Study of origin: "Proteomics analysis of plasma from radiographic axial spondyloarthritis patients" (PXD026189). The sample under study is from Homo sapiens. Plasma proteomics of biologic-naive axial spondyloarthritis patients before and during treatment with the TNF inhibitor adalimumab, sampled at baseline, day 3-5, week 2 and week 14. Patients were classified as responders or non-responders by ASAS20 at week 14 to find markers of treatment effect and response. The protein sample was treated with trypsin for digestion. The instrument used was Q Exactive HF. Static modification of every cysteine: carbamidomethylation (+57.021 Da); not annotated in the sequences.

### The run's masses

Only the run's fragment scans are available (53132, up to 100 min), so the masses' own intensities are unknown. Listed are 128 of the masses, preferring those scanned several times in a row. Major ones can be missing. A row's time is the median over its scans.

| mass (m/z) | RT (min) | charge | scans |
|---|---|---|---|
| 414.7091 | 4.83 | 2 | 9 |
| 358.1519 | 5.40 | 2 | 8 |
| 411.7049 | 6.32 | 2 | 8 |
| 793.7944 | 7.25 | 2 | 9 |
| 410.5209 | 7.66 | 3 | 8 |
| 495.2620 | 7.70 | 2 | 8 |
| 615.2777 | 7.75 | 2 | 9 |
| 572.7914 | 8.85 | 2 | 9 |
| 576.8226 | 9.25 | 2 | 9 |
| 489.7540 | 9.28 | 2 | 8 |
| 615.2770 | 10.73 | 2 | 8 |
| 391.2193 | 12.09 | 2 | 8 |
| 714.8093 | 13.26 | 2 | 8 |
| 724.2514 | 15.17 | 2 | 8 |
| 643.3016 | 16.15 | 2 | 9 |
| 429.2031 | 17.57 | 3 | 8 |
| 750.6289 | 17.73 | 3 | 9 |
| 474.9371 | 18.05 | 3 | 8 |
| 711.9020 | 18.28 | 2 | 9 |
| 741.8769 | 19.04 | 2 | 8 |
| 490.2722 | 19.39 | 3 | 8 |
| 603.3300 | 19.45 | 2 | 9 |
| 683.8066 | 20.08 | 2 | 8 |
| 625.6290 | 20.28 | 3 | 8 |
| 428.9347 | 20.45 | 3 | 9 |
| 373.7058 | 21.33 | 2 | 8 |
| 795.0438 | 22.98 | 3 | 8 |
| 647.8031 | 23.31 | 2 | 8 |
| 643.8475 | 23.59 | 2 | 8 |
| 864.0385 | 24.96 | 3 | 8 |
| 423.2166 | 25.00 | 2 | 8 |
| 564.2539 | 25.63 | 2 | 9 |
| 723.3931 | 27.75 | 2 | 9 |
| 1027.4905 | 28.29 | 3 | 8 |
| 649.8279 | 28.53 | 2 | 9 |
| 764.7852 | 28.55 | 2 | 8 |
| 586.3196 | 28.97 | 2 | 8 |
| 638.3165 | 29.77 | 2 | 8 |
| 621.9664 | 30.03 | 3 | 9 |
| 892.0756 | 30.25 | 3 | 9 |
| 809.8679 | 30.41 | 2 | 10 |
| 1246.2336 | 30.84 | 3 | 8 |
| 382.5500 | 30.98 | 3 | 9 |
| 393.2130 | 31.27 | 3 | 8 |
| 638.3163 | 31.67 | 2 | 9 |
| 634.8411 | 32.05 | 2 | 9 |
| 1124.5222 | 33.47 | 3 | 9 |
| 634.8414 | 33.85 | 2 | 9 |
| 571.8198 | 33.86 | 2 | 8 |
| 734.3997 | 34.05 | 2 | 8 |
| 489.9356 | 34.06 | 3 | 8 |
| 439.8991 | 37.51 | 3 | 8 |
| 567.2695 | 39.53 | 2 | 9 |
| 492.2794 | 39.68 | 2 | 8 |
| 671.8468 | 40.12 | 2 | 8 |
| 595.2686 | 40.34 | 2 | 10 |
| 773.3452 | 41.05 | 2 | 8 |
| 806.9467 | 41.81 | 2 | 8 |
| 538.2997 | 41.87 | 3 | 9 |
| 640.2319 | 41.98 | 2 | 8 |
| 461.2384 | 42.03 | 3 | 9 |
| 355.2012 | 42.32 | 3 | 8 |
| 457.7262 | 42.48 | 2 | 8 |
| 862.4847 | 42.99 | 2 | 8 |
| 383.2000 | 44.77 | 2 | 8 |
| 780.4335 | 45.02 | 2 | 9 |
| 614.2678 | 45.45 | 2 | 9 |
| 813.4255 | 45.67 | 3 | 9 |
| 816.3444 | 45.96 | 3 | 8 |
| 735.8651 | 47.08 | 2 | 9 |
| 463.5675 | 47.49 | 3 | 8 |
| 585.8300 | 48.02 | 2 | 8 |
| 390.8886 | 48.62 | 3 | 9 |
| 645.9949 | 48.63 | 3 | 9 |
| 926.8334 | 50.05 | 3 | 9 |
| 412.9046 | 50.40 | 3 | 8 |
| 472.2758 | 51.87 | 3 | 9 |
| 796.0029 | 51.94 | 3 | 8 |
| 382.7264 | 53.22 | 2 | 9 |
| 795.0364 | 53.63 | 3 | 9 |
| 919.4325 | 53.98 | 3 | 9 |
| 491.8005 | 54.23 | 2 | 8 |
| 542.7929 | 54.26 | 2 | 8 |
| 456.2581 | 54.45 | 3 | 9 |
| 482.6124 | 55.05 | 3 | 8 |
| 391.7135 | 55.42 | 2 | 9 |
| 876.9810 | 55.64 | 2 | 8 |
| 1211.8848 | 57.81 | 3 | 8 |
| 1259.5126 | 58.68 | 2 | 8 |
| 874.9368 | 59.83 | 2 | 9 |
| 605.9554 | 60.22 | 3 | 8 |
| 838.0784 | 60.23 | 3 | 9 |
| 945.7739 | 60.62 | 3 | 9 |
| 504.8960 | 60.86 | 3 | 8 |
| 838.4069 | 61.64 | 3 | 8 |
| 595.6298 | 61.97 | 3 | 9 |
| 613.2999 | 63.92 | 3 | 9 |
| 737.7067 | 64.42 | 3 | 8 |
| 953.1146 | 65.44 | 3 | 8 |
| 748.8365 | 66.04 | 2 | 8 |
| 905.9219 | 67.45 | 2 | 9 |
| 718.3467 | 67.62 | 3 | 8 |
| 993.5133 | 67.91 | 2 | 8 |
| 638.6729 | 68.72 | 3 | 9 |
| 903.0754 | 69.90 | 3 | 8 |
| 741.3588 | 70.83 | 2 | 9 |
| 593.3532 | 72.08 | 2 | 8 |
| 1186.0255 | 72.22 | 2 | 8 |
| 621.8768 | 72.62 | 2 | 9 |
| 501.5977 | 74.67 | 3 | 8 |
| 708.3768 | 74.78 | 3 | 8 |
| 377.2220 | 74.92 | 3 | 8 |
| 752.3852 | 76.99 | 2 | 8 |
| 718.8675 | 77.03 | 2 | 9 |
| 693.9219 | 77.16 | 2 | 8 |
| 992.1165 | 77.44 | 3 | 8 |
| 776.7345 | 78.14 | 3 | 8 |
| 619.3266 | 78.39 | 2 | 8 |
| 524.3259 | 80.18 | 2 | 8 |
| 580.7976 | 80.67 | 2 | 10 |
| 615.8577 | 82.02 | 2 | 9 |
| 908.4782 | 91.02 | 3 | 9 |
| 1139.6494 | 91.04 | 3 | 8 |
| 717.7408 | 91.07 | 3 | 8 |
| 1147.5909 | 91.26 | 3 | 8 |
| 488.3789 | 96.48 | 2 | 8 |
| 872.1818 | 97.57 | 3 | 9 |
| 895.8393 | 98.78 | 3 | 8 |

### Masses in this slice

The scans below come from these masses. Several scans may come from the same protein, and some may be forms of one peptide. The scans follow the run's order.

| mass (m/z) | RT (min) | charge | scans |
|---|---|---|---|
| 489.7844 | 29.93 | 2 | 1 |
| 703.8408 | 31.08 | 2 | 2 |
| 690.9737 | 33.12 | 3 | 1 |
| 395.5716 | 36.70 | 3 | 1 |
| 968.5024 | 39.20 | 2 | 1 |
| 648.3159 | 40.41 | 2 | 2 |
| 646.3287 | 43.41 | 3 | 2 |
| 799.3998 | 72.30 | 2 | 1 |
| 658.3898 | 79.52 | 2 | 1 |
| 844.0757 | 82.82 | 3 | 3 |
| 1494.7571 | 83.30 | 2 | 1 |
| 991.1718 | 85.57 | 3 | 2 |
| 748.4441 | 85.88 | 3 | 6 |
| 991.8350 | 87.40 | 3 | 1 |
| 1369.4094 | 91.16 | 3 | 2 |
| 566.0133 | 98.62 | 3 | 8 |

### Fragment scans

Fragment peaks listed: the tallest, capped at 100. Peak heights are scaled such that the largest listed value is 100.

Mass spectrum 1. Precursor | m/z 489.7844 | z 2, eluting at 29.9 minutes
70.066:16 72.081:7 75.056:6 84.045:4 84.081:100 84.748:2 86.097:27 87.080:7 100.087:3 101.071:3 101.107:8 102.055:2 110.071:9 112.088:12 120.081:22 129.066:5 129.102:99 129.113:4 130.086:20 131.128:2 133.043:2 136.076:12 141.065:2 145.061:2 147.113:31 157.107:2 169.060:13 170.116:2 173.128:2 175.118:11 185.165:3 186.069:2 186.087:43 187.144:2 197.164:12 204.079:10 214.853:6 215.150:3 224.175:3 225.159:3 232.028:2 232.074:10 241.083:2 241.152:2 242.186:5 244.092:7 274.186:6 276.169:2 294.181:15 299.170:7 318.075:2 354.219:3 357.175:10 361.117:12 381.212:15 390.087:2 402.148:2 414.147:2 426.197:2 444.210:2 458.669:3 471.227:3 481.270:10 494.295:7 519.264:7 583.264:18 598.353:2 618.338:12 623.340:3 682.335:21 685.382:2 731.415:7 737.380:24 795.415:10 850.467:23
First choice: KLNELSFK (confidence 99%)
Fragment matches: {"imm E-H2O": 84.045, "imm K-NH3": 84.081, "imm L/I": 86.097, "a1": 101.107, "imm E": 102.055, "imm F": 120.081, "y1-H2O": 129.102, "y1-NH3": 130.086, "y1": 147.113, "b2-H2O": 224.175, "b2-NH3": 225.159, "b2": 242.186, "y2-H2O": 276.169, "y2": 294.181, "internal-LNE": 357.175, "y3": 381.212, "internal-NELS": 444.210, "precursor-NH3^2": 481.270, "y4": 494.295, "b5": 598.353, "y5": 623.340, "b6": 685.382, "y6": 737.380, "y7": 850.467}

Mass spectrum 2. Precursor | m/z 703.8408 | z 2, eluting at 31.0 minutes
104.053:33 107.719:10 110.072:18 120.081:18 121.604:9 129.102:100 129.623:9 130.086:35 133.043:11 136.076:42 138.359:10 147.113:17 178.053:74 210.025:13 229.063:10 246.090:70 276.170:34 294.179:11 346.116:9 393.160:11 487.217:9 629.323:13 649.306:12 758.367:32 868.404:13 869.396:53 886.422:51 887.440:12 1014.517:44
First choice: MNFKQELN[-17.0265]GNTK (confidence 35%) or MNFKQELNGN[-17.0265]TK (confidence 35%)
These differ only in where the modification sits.
Fragment matches, assuming the first: {"imm M": 104.053, "imm F": 120.081, "y1-H2O": 129.102, "y1-NH3": 130.086, "y1": 147.113, "b2-NH3": 229.063, "b2": 246.090, "internal-FK": 276.170, "b3": 393.160, "y6": 629.323, "b5": 649.306, "y7": 758.367, "y8-H2O": 868.404, "y8-NH3": 869.396, "y8": 886.422, "y9": 1014.517}

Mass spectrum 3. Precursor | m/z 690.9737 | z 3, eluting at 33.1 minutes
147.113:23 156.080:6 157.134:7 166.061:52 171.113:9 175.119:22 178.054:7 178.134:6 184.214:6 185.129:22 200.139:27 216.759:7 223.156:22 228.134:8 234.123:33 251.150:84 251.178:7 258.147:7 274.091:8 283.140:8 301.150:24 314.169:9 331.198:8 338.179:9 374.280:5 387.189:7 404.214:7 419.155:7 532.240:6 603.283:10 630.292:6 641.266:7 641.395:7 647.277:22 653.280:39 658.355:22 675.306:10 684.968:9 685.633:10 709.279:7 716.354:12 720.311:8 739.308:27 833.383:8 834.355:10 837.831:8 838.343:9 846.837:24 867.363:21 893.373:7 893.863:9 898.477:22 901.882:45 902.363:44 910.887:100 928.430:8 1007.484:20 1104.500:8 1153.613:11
First choice: IHSGSFQSQVELSNDQEK with a calcium ion in place of two protons (+37.947 Da) (unlocalised) (confidence 40%)
Fragment matches: {"y1": 147.113, "internal-QV-CO": 200.139, "a2": 223.156, "internal-QV": 228.134, "b2": 251.150, "y2-H2O": 258.147, "b3": 338.179, "y3-NH3": 387.189, "y3": 404.214, "y17^3": 653.280, "precursor-H2O^3": 684.968, "y6": 720.311, "y7": 833.383, "b15^2": 834.355, "y15^2": 867.363, "y16-H2O^2": 901.882, "y16-NH3^2": 902.363, "y16^2": 910.887}

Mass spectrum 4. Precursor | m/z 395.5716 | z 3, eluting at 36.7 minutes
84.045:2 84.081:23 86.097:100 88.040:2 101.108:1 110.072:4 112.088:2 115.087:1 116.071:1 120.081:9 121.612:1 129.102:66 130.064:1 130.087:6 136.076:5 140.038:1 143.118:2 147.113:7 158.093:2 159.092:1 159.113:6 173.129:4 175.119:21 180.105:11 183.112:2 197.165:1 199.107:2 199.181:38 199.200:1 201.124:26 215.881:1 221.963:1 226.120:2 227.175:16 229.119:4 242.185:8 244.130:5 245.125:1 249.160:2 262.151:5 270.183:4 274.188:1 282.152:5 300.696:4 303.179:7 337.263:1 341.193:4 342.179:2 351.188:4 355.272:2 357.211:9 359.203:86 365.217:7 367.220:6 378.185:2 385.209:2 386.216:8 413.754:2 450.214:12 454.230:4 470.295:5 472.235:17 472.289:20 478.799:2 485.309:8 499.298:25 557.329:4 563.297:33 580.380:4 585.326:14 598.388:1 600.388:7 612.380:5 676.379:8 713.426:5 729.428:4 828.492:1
First choice: DLKN[+0.9840]IKIPSR (confidence 99%)
Fragment matches: {"imm K-NH3": 84.081, "imm L/I": 86.097, "a1": 88.040, "imm K": 101.108, "imm R-NH3": 112.088, "y1-NH3": 158.093, "y1": 175.119, "y3^2": 180.105, "a2": 201.124, "b2": 229.119, "internal-LK": 242.185, "internal-KN[+0.9840]": 244.130, "y2-NH3": 245.125, "y2": 262.151, "y5^2": 300.696, "y3-H2O": 341.193, "y3-NH3": 342.179, "internal-IKI": 355.272, "b3": 357.211, "y3": 359.203, "b7^2": 413.754, "b4-H2O": 454.230, "internal-LKN[+0.9840]I": 470.295, "b4": 472.235, "y4": 472.289, "y8^2": 478.799, "internal-KN[+0.9840]IK": 485.309, "a5": 557.329, "b5": 585.326, "y5": 600.388, "b6": 713.426, "y7": 828.492}

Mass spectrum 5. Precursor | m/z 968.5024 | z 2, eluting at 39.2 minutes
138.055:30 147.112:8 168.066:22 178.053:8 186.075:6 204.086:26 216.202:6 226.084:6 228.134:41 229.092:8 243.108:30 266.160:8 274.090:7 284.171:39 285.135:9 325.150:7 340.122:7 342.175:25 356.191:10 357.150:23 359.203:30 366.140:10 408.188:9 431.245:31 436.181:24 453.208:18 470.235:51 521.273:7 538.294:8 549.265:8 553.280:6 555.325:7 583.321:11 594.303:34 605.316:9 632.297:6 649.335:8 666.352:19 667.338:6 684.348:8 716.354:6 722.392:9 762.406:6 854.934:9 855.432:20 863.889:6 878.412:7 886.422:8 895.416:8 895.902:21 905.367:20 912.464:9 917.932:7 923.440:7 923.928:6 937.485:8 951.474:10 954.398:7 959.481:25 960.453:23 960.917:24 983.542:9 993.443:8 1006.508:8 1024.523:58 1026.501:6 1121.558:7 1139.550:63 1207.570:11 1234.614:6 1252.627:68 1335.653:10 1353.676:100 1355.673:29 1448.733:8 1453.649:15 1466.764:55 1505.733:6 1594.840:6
First choice: INNQLTLDSNTKYFHK (confidence 99%)
Fragment matches: {"y1": 147.112, "b2": 228.134, "internal-NN": 229.092, "internal-NQ": 243.108, "y2-H2O": 266.160, "y2": 284.171, "internal-FH": 285.135, "b3-NH3": 325.150, "b3": 342.175, "internal-NQL": 356.191, "internal-NNQ": 357.150, "y3": 431.245, "b4-NH3": 453.208, "b4": 470.235, "a5": 555.325, "b5": 583.321, "y4": 594.303, "b6-H2O": 666.352, "b6-NH3": 667.338, "y5": 722.392, "y14^2": 854.934, "b8": 912.464, "y7": 937.485, "precursor-H2O^2": 959.481, "y8-H2O": 1006.508, "y8": 1024.523, "y9": 1139.550, "y10-H2O": 1234.614, "y10": 1252.627, "y11-H2O": 1335.653, "y11": 1353.676, "y12-H2O": 1448.733, "y12": 1466.764, "b13": 1505.733, "y13": 1594.840}

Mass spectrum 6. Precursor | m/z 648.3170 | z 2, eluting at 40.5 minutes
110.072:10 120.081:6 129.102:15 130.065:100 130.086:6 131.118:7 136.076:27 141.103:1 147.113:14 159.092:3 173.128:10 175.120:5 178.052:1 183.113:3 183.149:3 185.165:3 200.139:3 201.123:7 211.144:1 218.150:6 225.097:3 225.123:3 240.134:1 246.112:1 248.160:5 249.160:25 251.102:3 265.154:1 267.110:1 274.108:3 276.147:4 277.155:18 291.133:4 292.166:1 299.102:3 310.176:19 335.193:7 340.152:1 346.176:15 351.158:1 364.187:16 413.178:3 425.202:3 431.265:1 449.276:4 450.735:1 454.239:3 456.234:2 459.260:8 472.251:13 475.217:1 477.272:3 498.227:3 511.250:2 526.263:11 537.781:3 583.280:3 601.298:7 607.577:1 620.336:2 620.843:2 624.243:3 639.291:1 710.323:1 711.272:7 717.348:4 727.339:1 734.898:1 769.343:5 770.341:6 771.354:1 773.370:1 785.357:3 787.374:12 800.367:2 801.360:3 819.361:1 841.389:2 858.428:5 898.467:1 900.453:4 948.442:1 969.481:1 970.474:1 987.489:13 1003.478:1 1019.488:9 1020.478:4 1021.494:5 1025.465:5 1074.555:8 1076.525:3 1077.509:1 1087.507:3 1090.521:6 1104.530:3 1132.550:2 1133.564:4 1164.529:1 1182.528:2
First choice: IYSLW[+31.9898]EHSTK (confidence 90%)
Fragment matches: {"imm H": 110.072, "y1-H2O": 129.102, "y1-NH3": 130.086, "imm Y": 136.076, "y1": 147.113, "imm W": 159.092, "y2": 248.160, "a2": 249.160, "b2": 277.155, "y3": 335.193, "b3-H2O": 346.176, "b3": 364.187, "a4": 449.276, "y4-H2O": 454.239, "b4-H2O": 459.260, "y4": 472.251, "b4": 477.272, "y5-H2O": 583.280, "y5": 601.298, "y6-H2O": 801.360, "y6": 819.361, "y8": 1019.488, "y9-H2O": 1164.529}

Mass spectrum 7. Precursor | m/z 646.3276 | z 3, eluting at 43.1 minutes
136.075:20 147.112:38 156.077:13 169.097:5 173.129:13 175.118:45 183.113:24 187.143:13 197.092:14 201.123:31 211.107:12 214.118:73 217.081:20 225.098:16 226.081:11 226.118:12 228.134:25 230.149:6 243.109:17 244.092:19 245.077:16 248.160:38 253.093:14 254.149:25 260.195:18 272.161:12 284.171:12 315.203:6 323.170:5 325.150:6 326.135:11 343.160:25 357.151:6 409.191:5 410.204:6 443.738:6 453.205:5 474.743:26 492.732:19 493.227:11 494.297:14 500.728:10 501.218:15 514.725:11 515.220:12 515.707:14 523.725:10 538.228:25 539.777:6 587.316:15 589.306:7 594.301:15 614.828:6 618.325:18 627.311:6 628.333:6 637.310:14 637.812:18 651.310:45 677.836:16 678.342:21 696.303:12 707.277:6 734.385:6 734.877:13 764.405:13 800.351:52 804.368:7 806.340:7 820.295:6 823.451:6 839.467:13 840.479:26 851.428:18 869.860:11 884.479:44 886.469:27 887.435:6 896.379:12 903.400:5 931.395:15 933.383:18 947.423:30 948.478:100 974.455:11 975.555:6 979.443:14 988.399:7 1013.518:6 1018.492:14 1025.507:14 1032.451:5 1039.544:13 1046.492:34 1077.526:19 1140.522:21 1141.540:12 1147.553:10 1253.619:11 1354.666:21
Compared with scan 5, the neutral mass is about 0.97 Da heavier. Shared peaks include that scan's b2, y1, y2 and y4. Shifted by that mass: scan 5's y8 to 1025.507, y9 to 1140.522, y10 to 1253.619, y11 to 1354.666.
First choice: INNQLTLDSN[+0.9840]TKYFHK (confidence 85%)
Fragment matches: {"imm Y": 136.075, "y1": 147.112, "b2-NH3": 211.107, "b2": 228.134, "y2": 284.171, "b3-NH3": 325.150, "b4-NH3": 453.205, "y4": 594.301, "y10^2": 627.311, "y11^2": 677.836, "y11^2 isotope": 678.342, "y12^2": 734.385, "y6": 823.451, "b15-NH3^2": 887.435, "y8": 1025.507, "y9": 1140.522, "y10": 1253.619, "y11": 1354.666}

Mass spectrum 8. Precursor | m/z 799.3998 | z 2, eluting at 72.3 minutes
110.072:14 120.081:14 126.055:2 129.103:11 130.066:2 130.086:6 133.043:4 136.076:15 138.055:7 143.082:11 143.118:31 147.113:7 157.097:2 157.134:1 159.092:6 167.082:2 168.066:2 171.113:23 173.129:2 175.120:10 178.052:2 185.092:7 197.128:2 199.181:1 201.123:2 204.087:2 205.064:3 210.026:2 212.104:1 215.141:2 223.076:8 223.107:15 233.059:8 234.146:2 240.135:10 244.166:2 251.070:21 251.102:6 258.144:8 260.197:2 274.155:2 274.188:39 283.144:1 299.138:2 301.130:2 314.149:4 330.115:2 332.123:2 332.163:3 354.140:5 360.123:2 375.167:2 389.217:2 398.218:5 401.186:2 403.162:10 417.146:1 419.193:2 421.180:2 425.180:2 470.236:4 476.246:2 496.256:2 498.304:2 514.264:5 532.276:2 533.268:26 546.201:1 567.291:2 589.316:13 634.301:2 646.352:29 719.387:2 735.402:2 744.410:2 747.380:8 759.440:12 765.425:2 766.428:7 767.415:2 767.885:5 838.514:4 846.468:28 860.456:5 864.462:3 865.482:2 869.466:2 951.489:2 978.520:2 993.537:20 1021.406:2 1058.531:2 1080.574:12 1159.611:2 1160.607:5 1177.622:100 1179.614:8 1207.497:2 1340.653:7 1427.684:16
First choice: AVSM[+31.9898]PSFSILGSDVR (confidence 90%)
Fragment matches: {"imm F": 120.081, "a2": 143.118, "internal-PS-CO": 157.097, "internal-PS-H2O": 167.082, "b2": 171.113, "internal-SI-CO": 173.129, "y1": 175.120, "internal-PS": 185.092, "internal-SI": 201.123, "internal-SM[+31.9898]-CO": 223.076, "internal-SM[+31.9898]-H2O": 233.059, "b3-H2O": 240.135, "internal-SM[+31.9898]": 251.070, "b3": 258.144, "y2": 274.188, "internal-PSF-H2O": 314.149, "internal-PSF": 332.163, "y3": 389.217, "b4-H2O": 403.162, "internal-PSFS": 419.193, "b4": 421.180, "y4": 476.246, "y10-NH3^2": 532.276, "y5": 533.268, "y11^2": 589.316, "y6": 646.352, "y7": 759.440, "y8": 846.468, "y9": 993.537, "y10": 1080.574, "y11-H2O": 1159.611, "y11-NH3": 1160.607, "y11": 1177.622, "y12": 1340.653, "y13": 1427.684}

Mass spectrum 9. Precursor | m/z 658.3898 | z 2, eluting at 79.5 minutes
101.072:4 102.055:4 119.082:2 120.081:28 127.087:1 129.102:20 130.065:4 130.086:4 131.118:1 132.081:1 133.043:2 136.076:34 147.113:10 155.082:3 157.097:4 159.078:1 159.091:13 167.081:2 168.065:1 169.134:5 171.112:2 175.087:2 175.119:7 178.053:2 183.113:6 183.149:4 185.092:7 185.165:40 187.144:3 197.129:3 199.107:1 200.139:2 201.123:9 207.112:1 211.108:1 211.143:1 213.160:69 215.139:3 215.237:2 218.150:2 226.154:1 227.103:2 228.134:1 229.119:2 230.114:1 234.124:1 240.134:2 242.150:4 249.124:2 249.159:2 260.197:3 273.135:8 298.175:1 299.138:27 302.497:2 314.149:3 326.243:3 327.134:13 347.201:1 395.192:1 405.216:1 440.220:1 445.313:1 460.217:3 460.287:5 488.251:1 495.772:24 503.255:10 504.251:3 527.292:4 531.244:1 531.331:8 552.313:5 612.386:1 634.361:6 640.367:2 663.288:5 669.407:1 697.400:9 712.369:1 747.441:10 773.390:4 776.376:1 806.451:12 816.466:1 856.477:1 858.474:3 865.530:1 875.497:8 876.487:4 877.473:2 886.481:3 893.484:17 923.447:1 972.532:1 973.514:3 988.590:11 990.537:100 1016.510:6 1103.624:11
First choice: IVIPSFQALTAR (confidence 99%)
Fragment matches: {"imm Q": 101.072, "imm F": 120.081, "internal-PS-CO": 157.097, "internal-PS-H2O": 167.081, "y1": 175.119, "internal-IP-CO": 183.149, "internal-PS": 185.092, "a2": 185.165, "internal-LT-CO": 187.144, "internal-LT-H2O": 197.129, "internal-IP": 211.143, "b2": 213.160, "internal-LT": 215.139, "internal-IPS": 298.175, "b3": 326.243, "y3": 347.201, "internal-PSFQ": 460.217, "y4": 460.287, "y9^2": 495.772, "y10^2": 552.313, "y7": 806.451, "y8": 893.484, "y9-H2O": 972.532, "y9-NH3": 973.514, "y9": 990.537, "y10": 1103.624}

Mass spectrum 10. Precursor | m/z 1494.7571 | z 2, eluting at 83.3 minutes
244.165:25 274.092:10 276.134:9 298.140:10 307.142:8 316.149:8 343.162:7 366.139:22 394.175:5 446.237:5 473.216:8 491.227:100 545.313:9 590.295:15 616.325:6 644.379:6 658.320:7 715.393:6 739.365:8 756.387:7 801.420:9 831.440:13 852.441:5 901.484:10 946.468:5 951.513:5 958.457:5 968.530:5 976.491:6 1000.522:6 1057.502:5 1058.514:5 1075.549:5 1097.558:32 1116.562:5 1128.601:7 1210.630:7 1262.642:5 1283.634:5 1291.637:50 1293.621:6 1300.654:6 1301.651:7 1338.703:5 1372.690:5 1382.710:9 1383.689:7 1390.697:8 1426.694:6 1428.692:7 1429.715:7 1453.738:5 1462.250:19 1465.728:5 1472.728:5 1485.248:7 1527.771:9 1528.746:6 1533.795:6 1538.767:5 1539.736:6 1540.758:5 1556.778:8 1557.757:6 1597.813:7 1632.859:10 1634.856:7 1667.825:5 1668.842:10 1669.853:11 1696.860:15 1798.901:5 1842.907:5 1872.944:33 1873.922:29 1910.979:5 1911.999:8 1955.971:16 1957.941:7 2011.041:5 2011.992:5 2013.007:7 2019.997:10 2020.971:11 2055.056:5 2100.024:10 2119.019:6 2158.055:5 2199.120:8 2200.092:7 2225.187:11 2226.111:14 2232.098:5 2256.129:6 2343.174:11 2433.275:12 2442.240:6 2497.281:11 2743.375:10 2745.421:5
First choice: LNDLNSVLVM[+15.9949]PTFHVPFTDLQVPSCK picked at isotope +1 (confidence 99%)
Fragment matches: {"y2": 307.142, "b3": 343.162, "y3": 394.175, "y4-H2O": 473.216, "y4": 491.227, "y5": 590.295, "b7-NH3": 739.365, "b7": 756.387, "y7": 831.440, "b8-NH3": 852.441, "y8": 946.468, "b9-NH3": 951.513, "b9": 968.530, "b10-H2O": 1097.558, "y19^2": 1116.562, "y11": 1291.637, "y12-H2O": 1372.690, "y12": 1390.697, "y25-H2O^2": 1428.692, "precursor-CH4SO^2": 1462.250, "precursor-H2O^2": 1485.248, "y13": 1527.771, "b14-CH4SO": 1533.795, "b14": 1597.813, "b15": 1696.860, "y16": 1872.944, "y17-CH4SO": 1955.971, "y17": 2019.997, "y18": 2119.019, "y19": 2232.098, "b22-CH4SO": 2433.275, "b22": 2497.281, "y24-NH3": 2743.375}

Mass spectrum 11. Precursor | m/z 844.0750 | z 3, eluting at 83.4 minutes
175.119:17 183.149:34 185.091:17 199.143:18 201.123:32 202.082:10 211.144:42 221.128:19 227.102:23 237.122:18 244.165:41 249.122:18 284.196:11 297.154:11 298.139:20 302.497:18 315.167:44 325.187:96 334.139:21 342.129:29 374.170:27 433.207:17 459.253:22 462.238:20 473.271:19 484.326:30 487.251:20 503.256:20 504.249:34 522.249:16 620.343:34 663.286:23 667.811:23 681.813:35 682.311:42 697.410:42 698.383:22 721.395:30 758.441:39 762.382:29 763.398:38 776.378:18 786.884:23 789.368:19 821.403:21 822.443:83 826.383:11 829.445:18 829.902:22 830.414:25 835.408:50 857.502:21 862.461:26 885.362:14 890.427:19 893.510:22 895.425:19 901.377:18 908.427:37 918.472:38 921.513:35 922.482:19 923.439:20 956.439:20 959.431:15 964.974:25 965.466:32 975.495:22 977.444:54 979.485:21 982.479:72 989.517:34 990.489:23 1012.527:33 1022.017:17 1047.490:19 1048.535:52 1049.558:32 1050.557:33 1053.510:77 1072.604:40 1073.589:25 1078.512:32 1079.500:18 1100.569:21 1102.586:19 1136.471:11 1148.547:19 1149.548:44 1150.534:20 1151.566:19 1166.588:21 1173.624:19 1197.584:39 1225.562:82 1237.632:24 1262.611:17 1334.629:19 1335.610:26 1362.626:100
First choice: NSLFFSAQPFEITASTNN[+0.9840]EGNLK (confidence 35%) or NSLFFSAQPFEITASTN[+0.9840]NEGNLK (confidence 25%) or NSLFFSAQPFEITASTNNEGN[+0.9840]LK (confidence 20%)
These differ only in where the modification sits.
Fragment matches, assuming the first: {"b2": 202.082, "b3-H2O": 297.154, "b3-NH3": 298.139, "b3": 315.167, "b4": 462.238, "y7": 789.368, "y8": 890.427, "b8": 895.425, "y9-H2O": 959.431, "y9": 977.444, "y11": 1149.548, "y12": 1262.611}

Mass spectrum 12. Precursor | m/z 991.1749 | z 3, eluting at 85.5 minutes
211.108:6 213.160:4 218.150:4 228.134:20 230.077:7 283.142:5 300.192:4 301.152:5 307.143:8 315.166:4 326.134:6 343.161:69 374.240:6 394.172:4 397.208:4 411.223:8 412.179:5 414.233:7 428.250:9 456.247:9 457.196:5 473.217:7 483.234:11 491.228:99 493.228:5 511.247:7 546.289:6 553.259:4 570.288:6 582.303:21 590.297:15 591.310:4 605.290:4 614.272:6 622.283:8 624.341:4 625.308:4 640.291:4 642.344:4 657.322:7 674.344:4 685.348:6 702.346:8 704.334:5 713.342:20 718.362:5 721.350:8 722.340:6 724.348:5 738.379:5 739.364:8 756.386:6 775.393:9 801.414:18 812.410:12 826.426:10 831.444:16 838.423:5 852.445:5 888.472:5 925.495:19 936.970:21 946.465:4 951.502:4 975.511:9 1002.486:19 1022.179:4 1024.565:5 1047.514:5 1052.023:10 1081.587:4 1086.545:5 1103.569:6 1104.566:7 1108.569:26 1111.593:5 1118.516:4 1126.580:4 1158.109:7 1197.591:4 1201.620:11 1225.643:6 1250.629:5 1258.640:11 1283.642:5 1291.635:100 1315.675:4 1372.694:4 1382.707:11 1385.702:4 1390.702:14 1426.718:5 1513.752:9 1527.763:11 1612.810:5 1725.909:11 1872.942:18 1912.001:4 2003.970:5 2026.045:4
First choice: LNDLNSVLVMPTFHVPFTDLQVPSCK (confidence 99%)
Fragment matches: {"b2-NH3": 211.108, "internal-VL": 213.160, "b2": 228.134, "internal-ND": 230.077, "internal-NSV-H2O": 283.142, "internal-SVL": 300.192, "internal-NSV": 301.152, "y2": 307.143, "a3": 315.166, "b3-NH3": 326.134, "b3": 343.161, "y3": 394.172, "internal-LNSV": 414.233, "a4": 428.250, "b4": 456.247, "y4-H2O": 473.217, "internal-PTFH": 483.234, "y4": 491.228, "b5-NH3": 553.259, "b5": 570.288, "internal-PTFHV": 582.303, "y5": 590.297, "b6-NH3": 640.291, "b6": 657.322, "internal-PFTDLQ": 702.346, "y6": 718.362, "b7-H2O": 738.379, "b7-NH3": 739.364, "b7": 756.386, "y7": 831.444, "b8-NH3": 852.445, "y16^2": 936.970, "y8": 946.465, "y17^2": 1002.486, "y9": 1047.514, "y18^2": 1052.023, "y19^2": 1108.569, "y20^2": 1158.109, "y21^2": 1201.620, "y22^2": 1258.640, "y11": 1291.635, "y24^2": 1372.694, "y12": 1390.702, "y13": 1527.763, "y16": 1872.942, "y17": 2003.970, "b18": 2026.045}

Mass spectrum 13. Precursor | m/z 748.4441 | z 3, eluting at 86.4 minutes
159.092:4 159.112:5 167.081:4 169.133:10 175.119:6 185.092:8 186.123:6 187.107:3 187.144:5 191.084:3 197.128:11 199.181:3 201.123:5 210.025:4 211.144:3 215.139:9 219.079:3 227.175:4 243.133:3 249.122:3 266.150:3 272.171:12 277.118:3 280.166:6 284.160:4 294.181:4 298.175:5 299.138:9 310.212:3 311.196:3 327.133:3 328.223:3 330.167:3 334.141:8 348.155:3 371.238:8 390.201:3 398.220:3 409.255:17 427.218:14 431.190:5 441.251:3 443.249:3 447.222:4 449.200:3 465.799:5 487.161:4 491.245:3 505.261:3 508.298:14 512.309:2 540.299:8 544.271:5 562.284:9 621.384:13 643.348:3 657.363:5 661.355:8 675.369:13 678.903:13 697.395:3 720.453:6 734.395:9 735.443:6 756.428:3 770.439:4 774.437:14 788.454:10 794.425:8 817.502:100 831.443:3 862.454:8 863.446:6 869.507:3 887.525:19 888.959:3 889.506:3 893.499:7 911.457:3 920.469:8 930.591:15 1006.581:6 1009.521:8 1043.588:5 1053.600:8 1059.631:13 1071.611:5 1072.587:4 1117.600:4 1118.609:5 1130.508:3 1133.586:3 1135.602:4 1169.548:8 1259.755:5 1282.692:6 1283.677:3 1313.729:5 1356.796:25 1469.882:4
First choice: VPSYTLILPSLELPVLHVPR (confidence 98%)
Fragment matches: {"internal-PS-H2O": 167.081, "a2": 169.133, "y1": 175.119, "internal-PS": 185.092, "y3^2": 186.123, "internal-TL-CO": 187.144, "b2": 197.128, "internal-LI-CO": 199.181, "internal-SL": 201.123, "internal-LP": 211.144, "internal-TL": 215.139, "internal-LI": 227.175, "internal-LE": 243.133, "b3-H2O": 266.150, "y2": 272.171, "internal-LPS-H2O": 280.166, "b3": 284.160, "internal-LPS": 298.175, "internal-LPV": 310.212, "y5^2": 311.196, "internal-TLI": 328.223, "internal-SLE": 330.167, "internal-PSY": 348.155, "y3": 371.238, "y7^2": 409.255, "internal-PSLE": 427.218, "internal-SLEL": 443.249, "b4": 447.222, "internal-PSYT": 449.200, "y8^2": 465.799, "y4": 508.298, "internal-PSLEL": 540.299, "internal-PSYTL": 562.284, "y5": 621.384, "b6-H2O": 643.348, "b6": 661.355, "internal-PSYTLI": 675.369, "y12^2": 678.903, "y6": 720.453, "y13^2": 735.443, "b7-H2O": 756.428, "b7": 774.437, "y7": 817.502, "b8-H2O": 869.507, "b8": 887.525, "y8": 930.591, "b10-H2O": 1053.600, "y9": 1059.631, "b10": 1071.611, "y11": 1259.755, "b12": 1313.729, "y12": 1356.796, "y13": 1469.882}

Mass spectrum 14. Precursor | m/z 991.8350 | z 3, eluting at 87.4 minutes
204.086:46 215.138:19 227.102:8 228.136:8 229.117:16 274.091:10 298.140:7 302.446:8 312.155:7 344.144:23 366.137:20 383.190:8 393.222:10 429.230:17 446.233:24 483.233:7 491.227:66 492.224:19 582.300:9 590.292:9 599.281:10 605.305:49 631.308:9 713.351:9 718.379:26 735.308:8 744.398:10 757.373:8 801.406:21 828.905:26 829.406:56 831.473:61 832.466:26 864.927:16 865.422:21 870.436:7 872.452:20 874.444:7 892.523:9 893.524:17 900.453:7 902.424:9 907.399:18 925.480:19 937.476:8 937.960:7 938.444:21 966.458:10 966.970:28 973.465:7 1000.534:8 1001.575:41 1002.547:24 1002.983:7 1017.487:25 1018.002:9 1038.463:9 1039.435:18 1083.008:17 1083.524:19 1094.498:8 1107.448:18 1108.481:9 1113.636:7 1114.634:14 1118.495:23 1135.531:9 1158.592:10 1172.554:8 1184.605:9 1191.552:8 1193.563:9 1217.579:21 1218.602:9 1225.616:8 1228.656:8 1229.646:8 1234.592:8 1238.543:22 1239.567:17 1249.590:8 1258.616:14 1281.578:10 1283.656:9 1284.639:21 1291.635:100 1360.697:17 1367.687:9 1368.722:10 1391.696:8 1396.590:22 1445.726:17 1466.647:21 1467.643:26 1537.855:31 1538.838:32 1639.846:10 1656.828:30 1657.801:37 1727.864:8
First choice: LN[+0.9840]DLNSVLVMPTFHVPFTDLQVPSCK picked at isotope +1 (confidence 50%)
Fragment matches: {"b2": 229.117, "b3": 344.144, "internal-PTFH": 483.233, "y4": 491.227, "internal-PTFHV": 582.300, "y5": 590.292, "b7": 757.373, "y14-H2O^2": 828.905, "y14-NH3^2": 829.406, "b10-NH3": 1083.524, "y22^2": 1258.616, "y11": 1291.635, "b13": 1445.726, "y14-H2O": 1656.828, "y14-NH3": 1657.801}

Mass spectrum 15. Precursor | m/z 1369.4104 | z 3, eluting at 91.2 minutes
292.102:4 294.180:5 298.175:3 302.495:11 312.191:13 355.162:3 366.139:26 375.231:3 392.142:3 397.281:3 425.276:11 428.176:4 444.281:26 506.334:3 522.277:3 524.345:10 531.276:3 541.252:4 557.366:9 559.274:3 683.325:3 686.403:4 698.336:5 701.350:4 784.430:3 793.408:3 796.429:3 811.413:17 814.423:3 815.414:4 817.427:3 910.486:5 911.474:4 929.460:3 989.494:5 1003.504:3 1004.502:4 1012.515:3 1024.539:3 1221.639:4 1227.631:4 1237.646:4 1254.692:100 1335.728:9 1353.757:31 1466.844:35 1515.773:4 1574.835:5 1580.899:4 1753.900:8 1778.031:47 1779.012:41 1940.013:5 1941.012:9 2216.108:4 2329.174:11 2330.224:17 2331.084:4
First choice: SVSDGIAALDLNAVAN[+0.9840]KIADFELPTIIVPEQTIEIPSIK (confidence 65%) or SVSDGIAALDLN[+0.9840]AVANKIADFELPTIIVPEQTIEIPSIK (confidence 15%)
These differ only in where the modification sits.
Fragment matches, assuming the first: {"internal-LPT-H2O": 294.180, "internal-IPS": 298.175, "internal-LPT": 312.191, "internal-PEQ": 355.162, "internal-DFE": 392.142, "internal-LPTI": 425.276, "b5-H2O": 428.176, "y4": 444.281, "internal-PTIIV": 524.345, "a6": 531.276, "b6-H2O": 541.252, "y5": 557.366, "b6": 559.274, "b8-H2O": 683.325, "y6": 686.403, "internal-PEQTIE": 698.336, "b8": 701.350, "b9-H2O": 796.429, "b9": 814.423, "b10": 929.460, "b11-H2O": 1024.539, "b13": 1227.631, "y11-NH3": 1237.646, "y11": 1254.692, "y12-H2O": 1335.728, "y12": 1353.757, "y13": 1466.844, "y29-NH3^2": 1580.899, "b18": 1753.900, "y16": 1778.031, "b20": 1940.013, "b20 isotope": 1941.012, "b22": 2216.108, "b23": 2329.174}

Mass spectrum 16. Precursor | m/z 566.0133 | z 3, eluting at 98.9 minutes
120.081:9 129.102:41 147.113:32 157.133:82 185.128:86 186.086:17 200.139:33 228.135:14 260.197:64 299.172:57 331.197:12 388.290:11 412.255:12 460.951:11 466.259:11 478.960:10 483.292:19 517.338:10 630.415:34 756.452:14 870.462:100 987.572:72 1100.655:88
First choice: IAIANIIDEIIEKLK (confidence 99%)
Fragment matches: {"y1-H2O": 129.102, "y1": 147.113, "a2": 157.133, "b2": 185.128, "internal-AN": 186.086, "internal-NI-CO": 200.139, "internal-NI": 228.135, "y2": 260.197, "internal-IAN": 299.172, "y3": 388.290, "internal-IANI": 412.255, "b5": 483.292, "y4": 517.338, "y5": 630.415, "y13^2": 756.452, "y8": 987.572, "y9": 1100.655}

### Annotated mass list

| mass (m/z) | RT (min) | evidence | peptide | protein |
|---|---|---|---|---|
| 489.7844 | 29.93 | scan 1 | KLNELSFK | APOB |
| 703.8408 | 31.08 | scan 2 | MNFKQELN[-17.0265]GNTK (only a guess) | APOB, if the peptide is right |
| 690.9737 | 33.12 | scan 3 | IHSGSFQSQVELSNDQEK, carrying a calcium ion in place of two protons (+37.947 Da) at an undetermined site (only a guess) | APOB, if the peptide is right |
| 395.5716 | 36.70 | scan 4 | DLKN[+0.9840]IKIPSR | APOB |
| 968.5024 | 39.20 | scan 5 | INNQLTLDSNTKYFHK | APOB |
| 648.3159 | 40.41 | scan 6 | IYSLW[+31.9898]EHSTK | APOB |
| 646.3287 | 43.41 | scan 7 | INNQLTLDSN[+0.9840]TKYFHK | APOB |
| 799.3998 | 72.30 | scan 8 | AVSM[+31.9898]PSFSILGSDVR | APOB |
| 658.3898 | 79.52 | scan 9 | IVIPSFQALTAR | APOB |
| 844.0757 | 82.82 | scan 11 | NSLFFSAQPFEITASTNN[+0.9840]EGNLK (only a guess) | APOB, if the peptide is right |
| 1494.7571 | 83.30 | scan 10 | LNDLNSVLVM[+15.9949]PTFHVPFTDLQVPSCK picked at isotope +1 | APOB |
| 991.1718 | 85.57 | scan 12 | LNDLNSVLVMPTFHVPFTDLQVPSCK | APOB |
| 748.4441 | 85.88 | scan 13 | VPSYTLILPSLELPVLHVPR | APOB |
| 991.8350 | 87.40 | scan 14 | LN[+0.9840]DLNSVLVMPTFHVPFTDLQVPSCK picked at isotope +1 (uncertain) | APOB, if the peptide is right |
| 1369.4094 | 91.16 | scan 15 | SVSDGIAALDLNAVAN[+0.9840]KIADFELPTIIVPEQTIEIPSIK (uncertain) | APOB, if the peptide is right |
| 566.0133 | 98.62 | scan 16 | IAIANIIDEIIEKLK | APOB |

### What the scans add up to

- Scans 1, 4, 5, 6, 7, 8, 9, 10, 12, 13 and 16: 9 peptides of Apolipoprotein B-100 (APOB, P04114). These scans cover residues 2196-2210, 2403-2410, 2635-2644, 2877-2892, 3277-3311, 3559-3568, 3737-3762 and 3875-3886 of its 4563 residues. Scans 2, 3, 11, 14 and 15 may belong here too.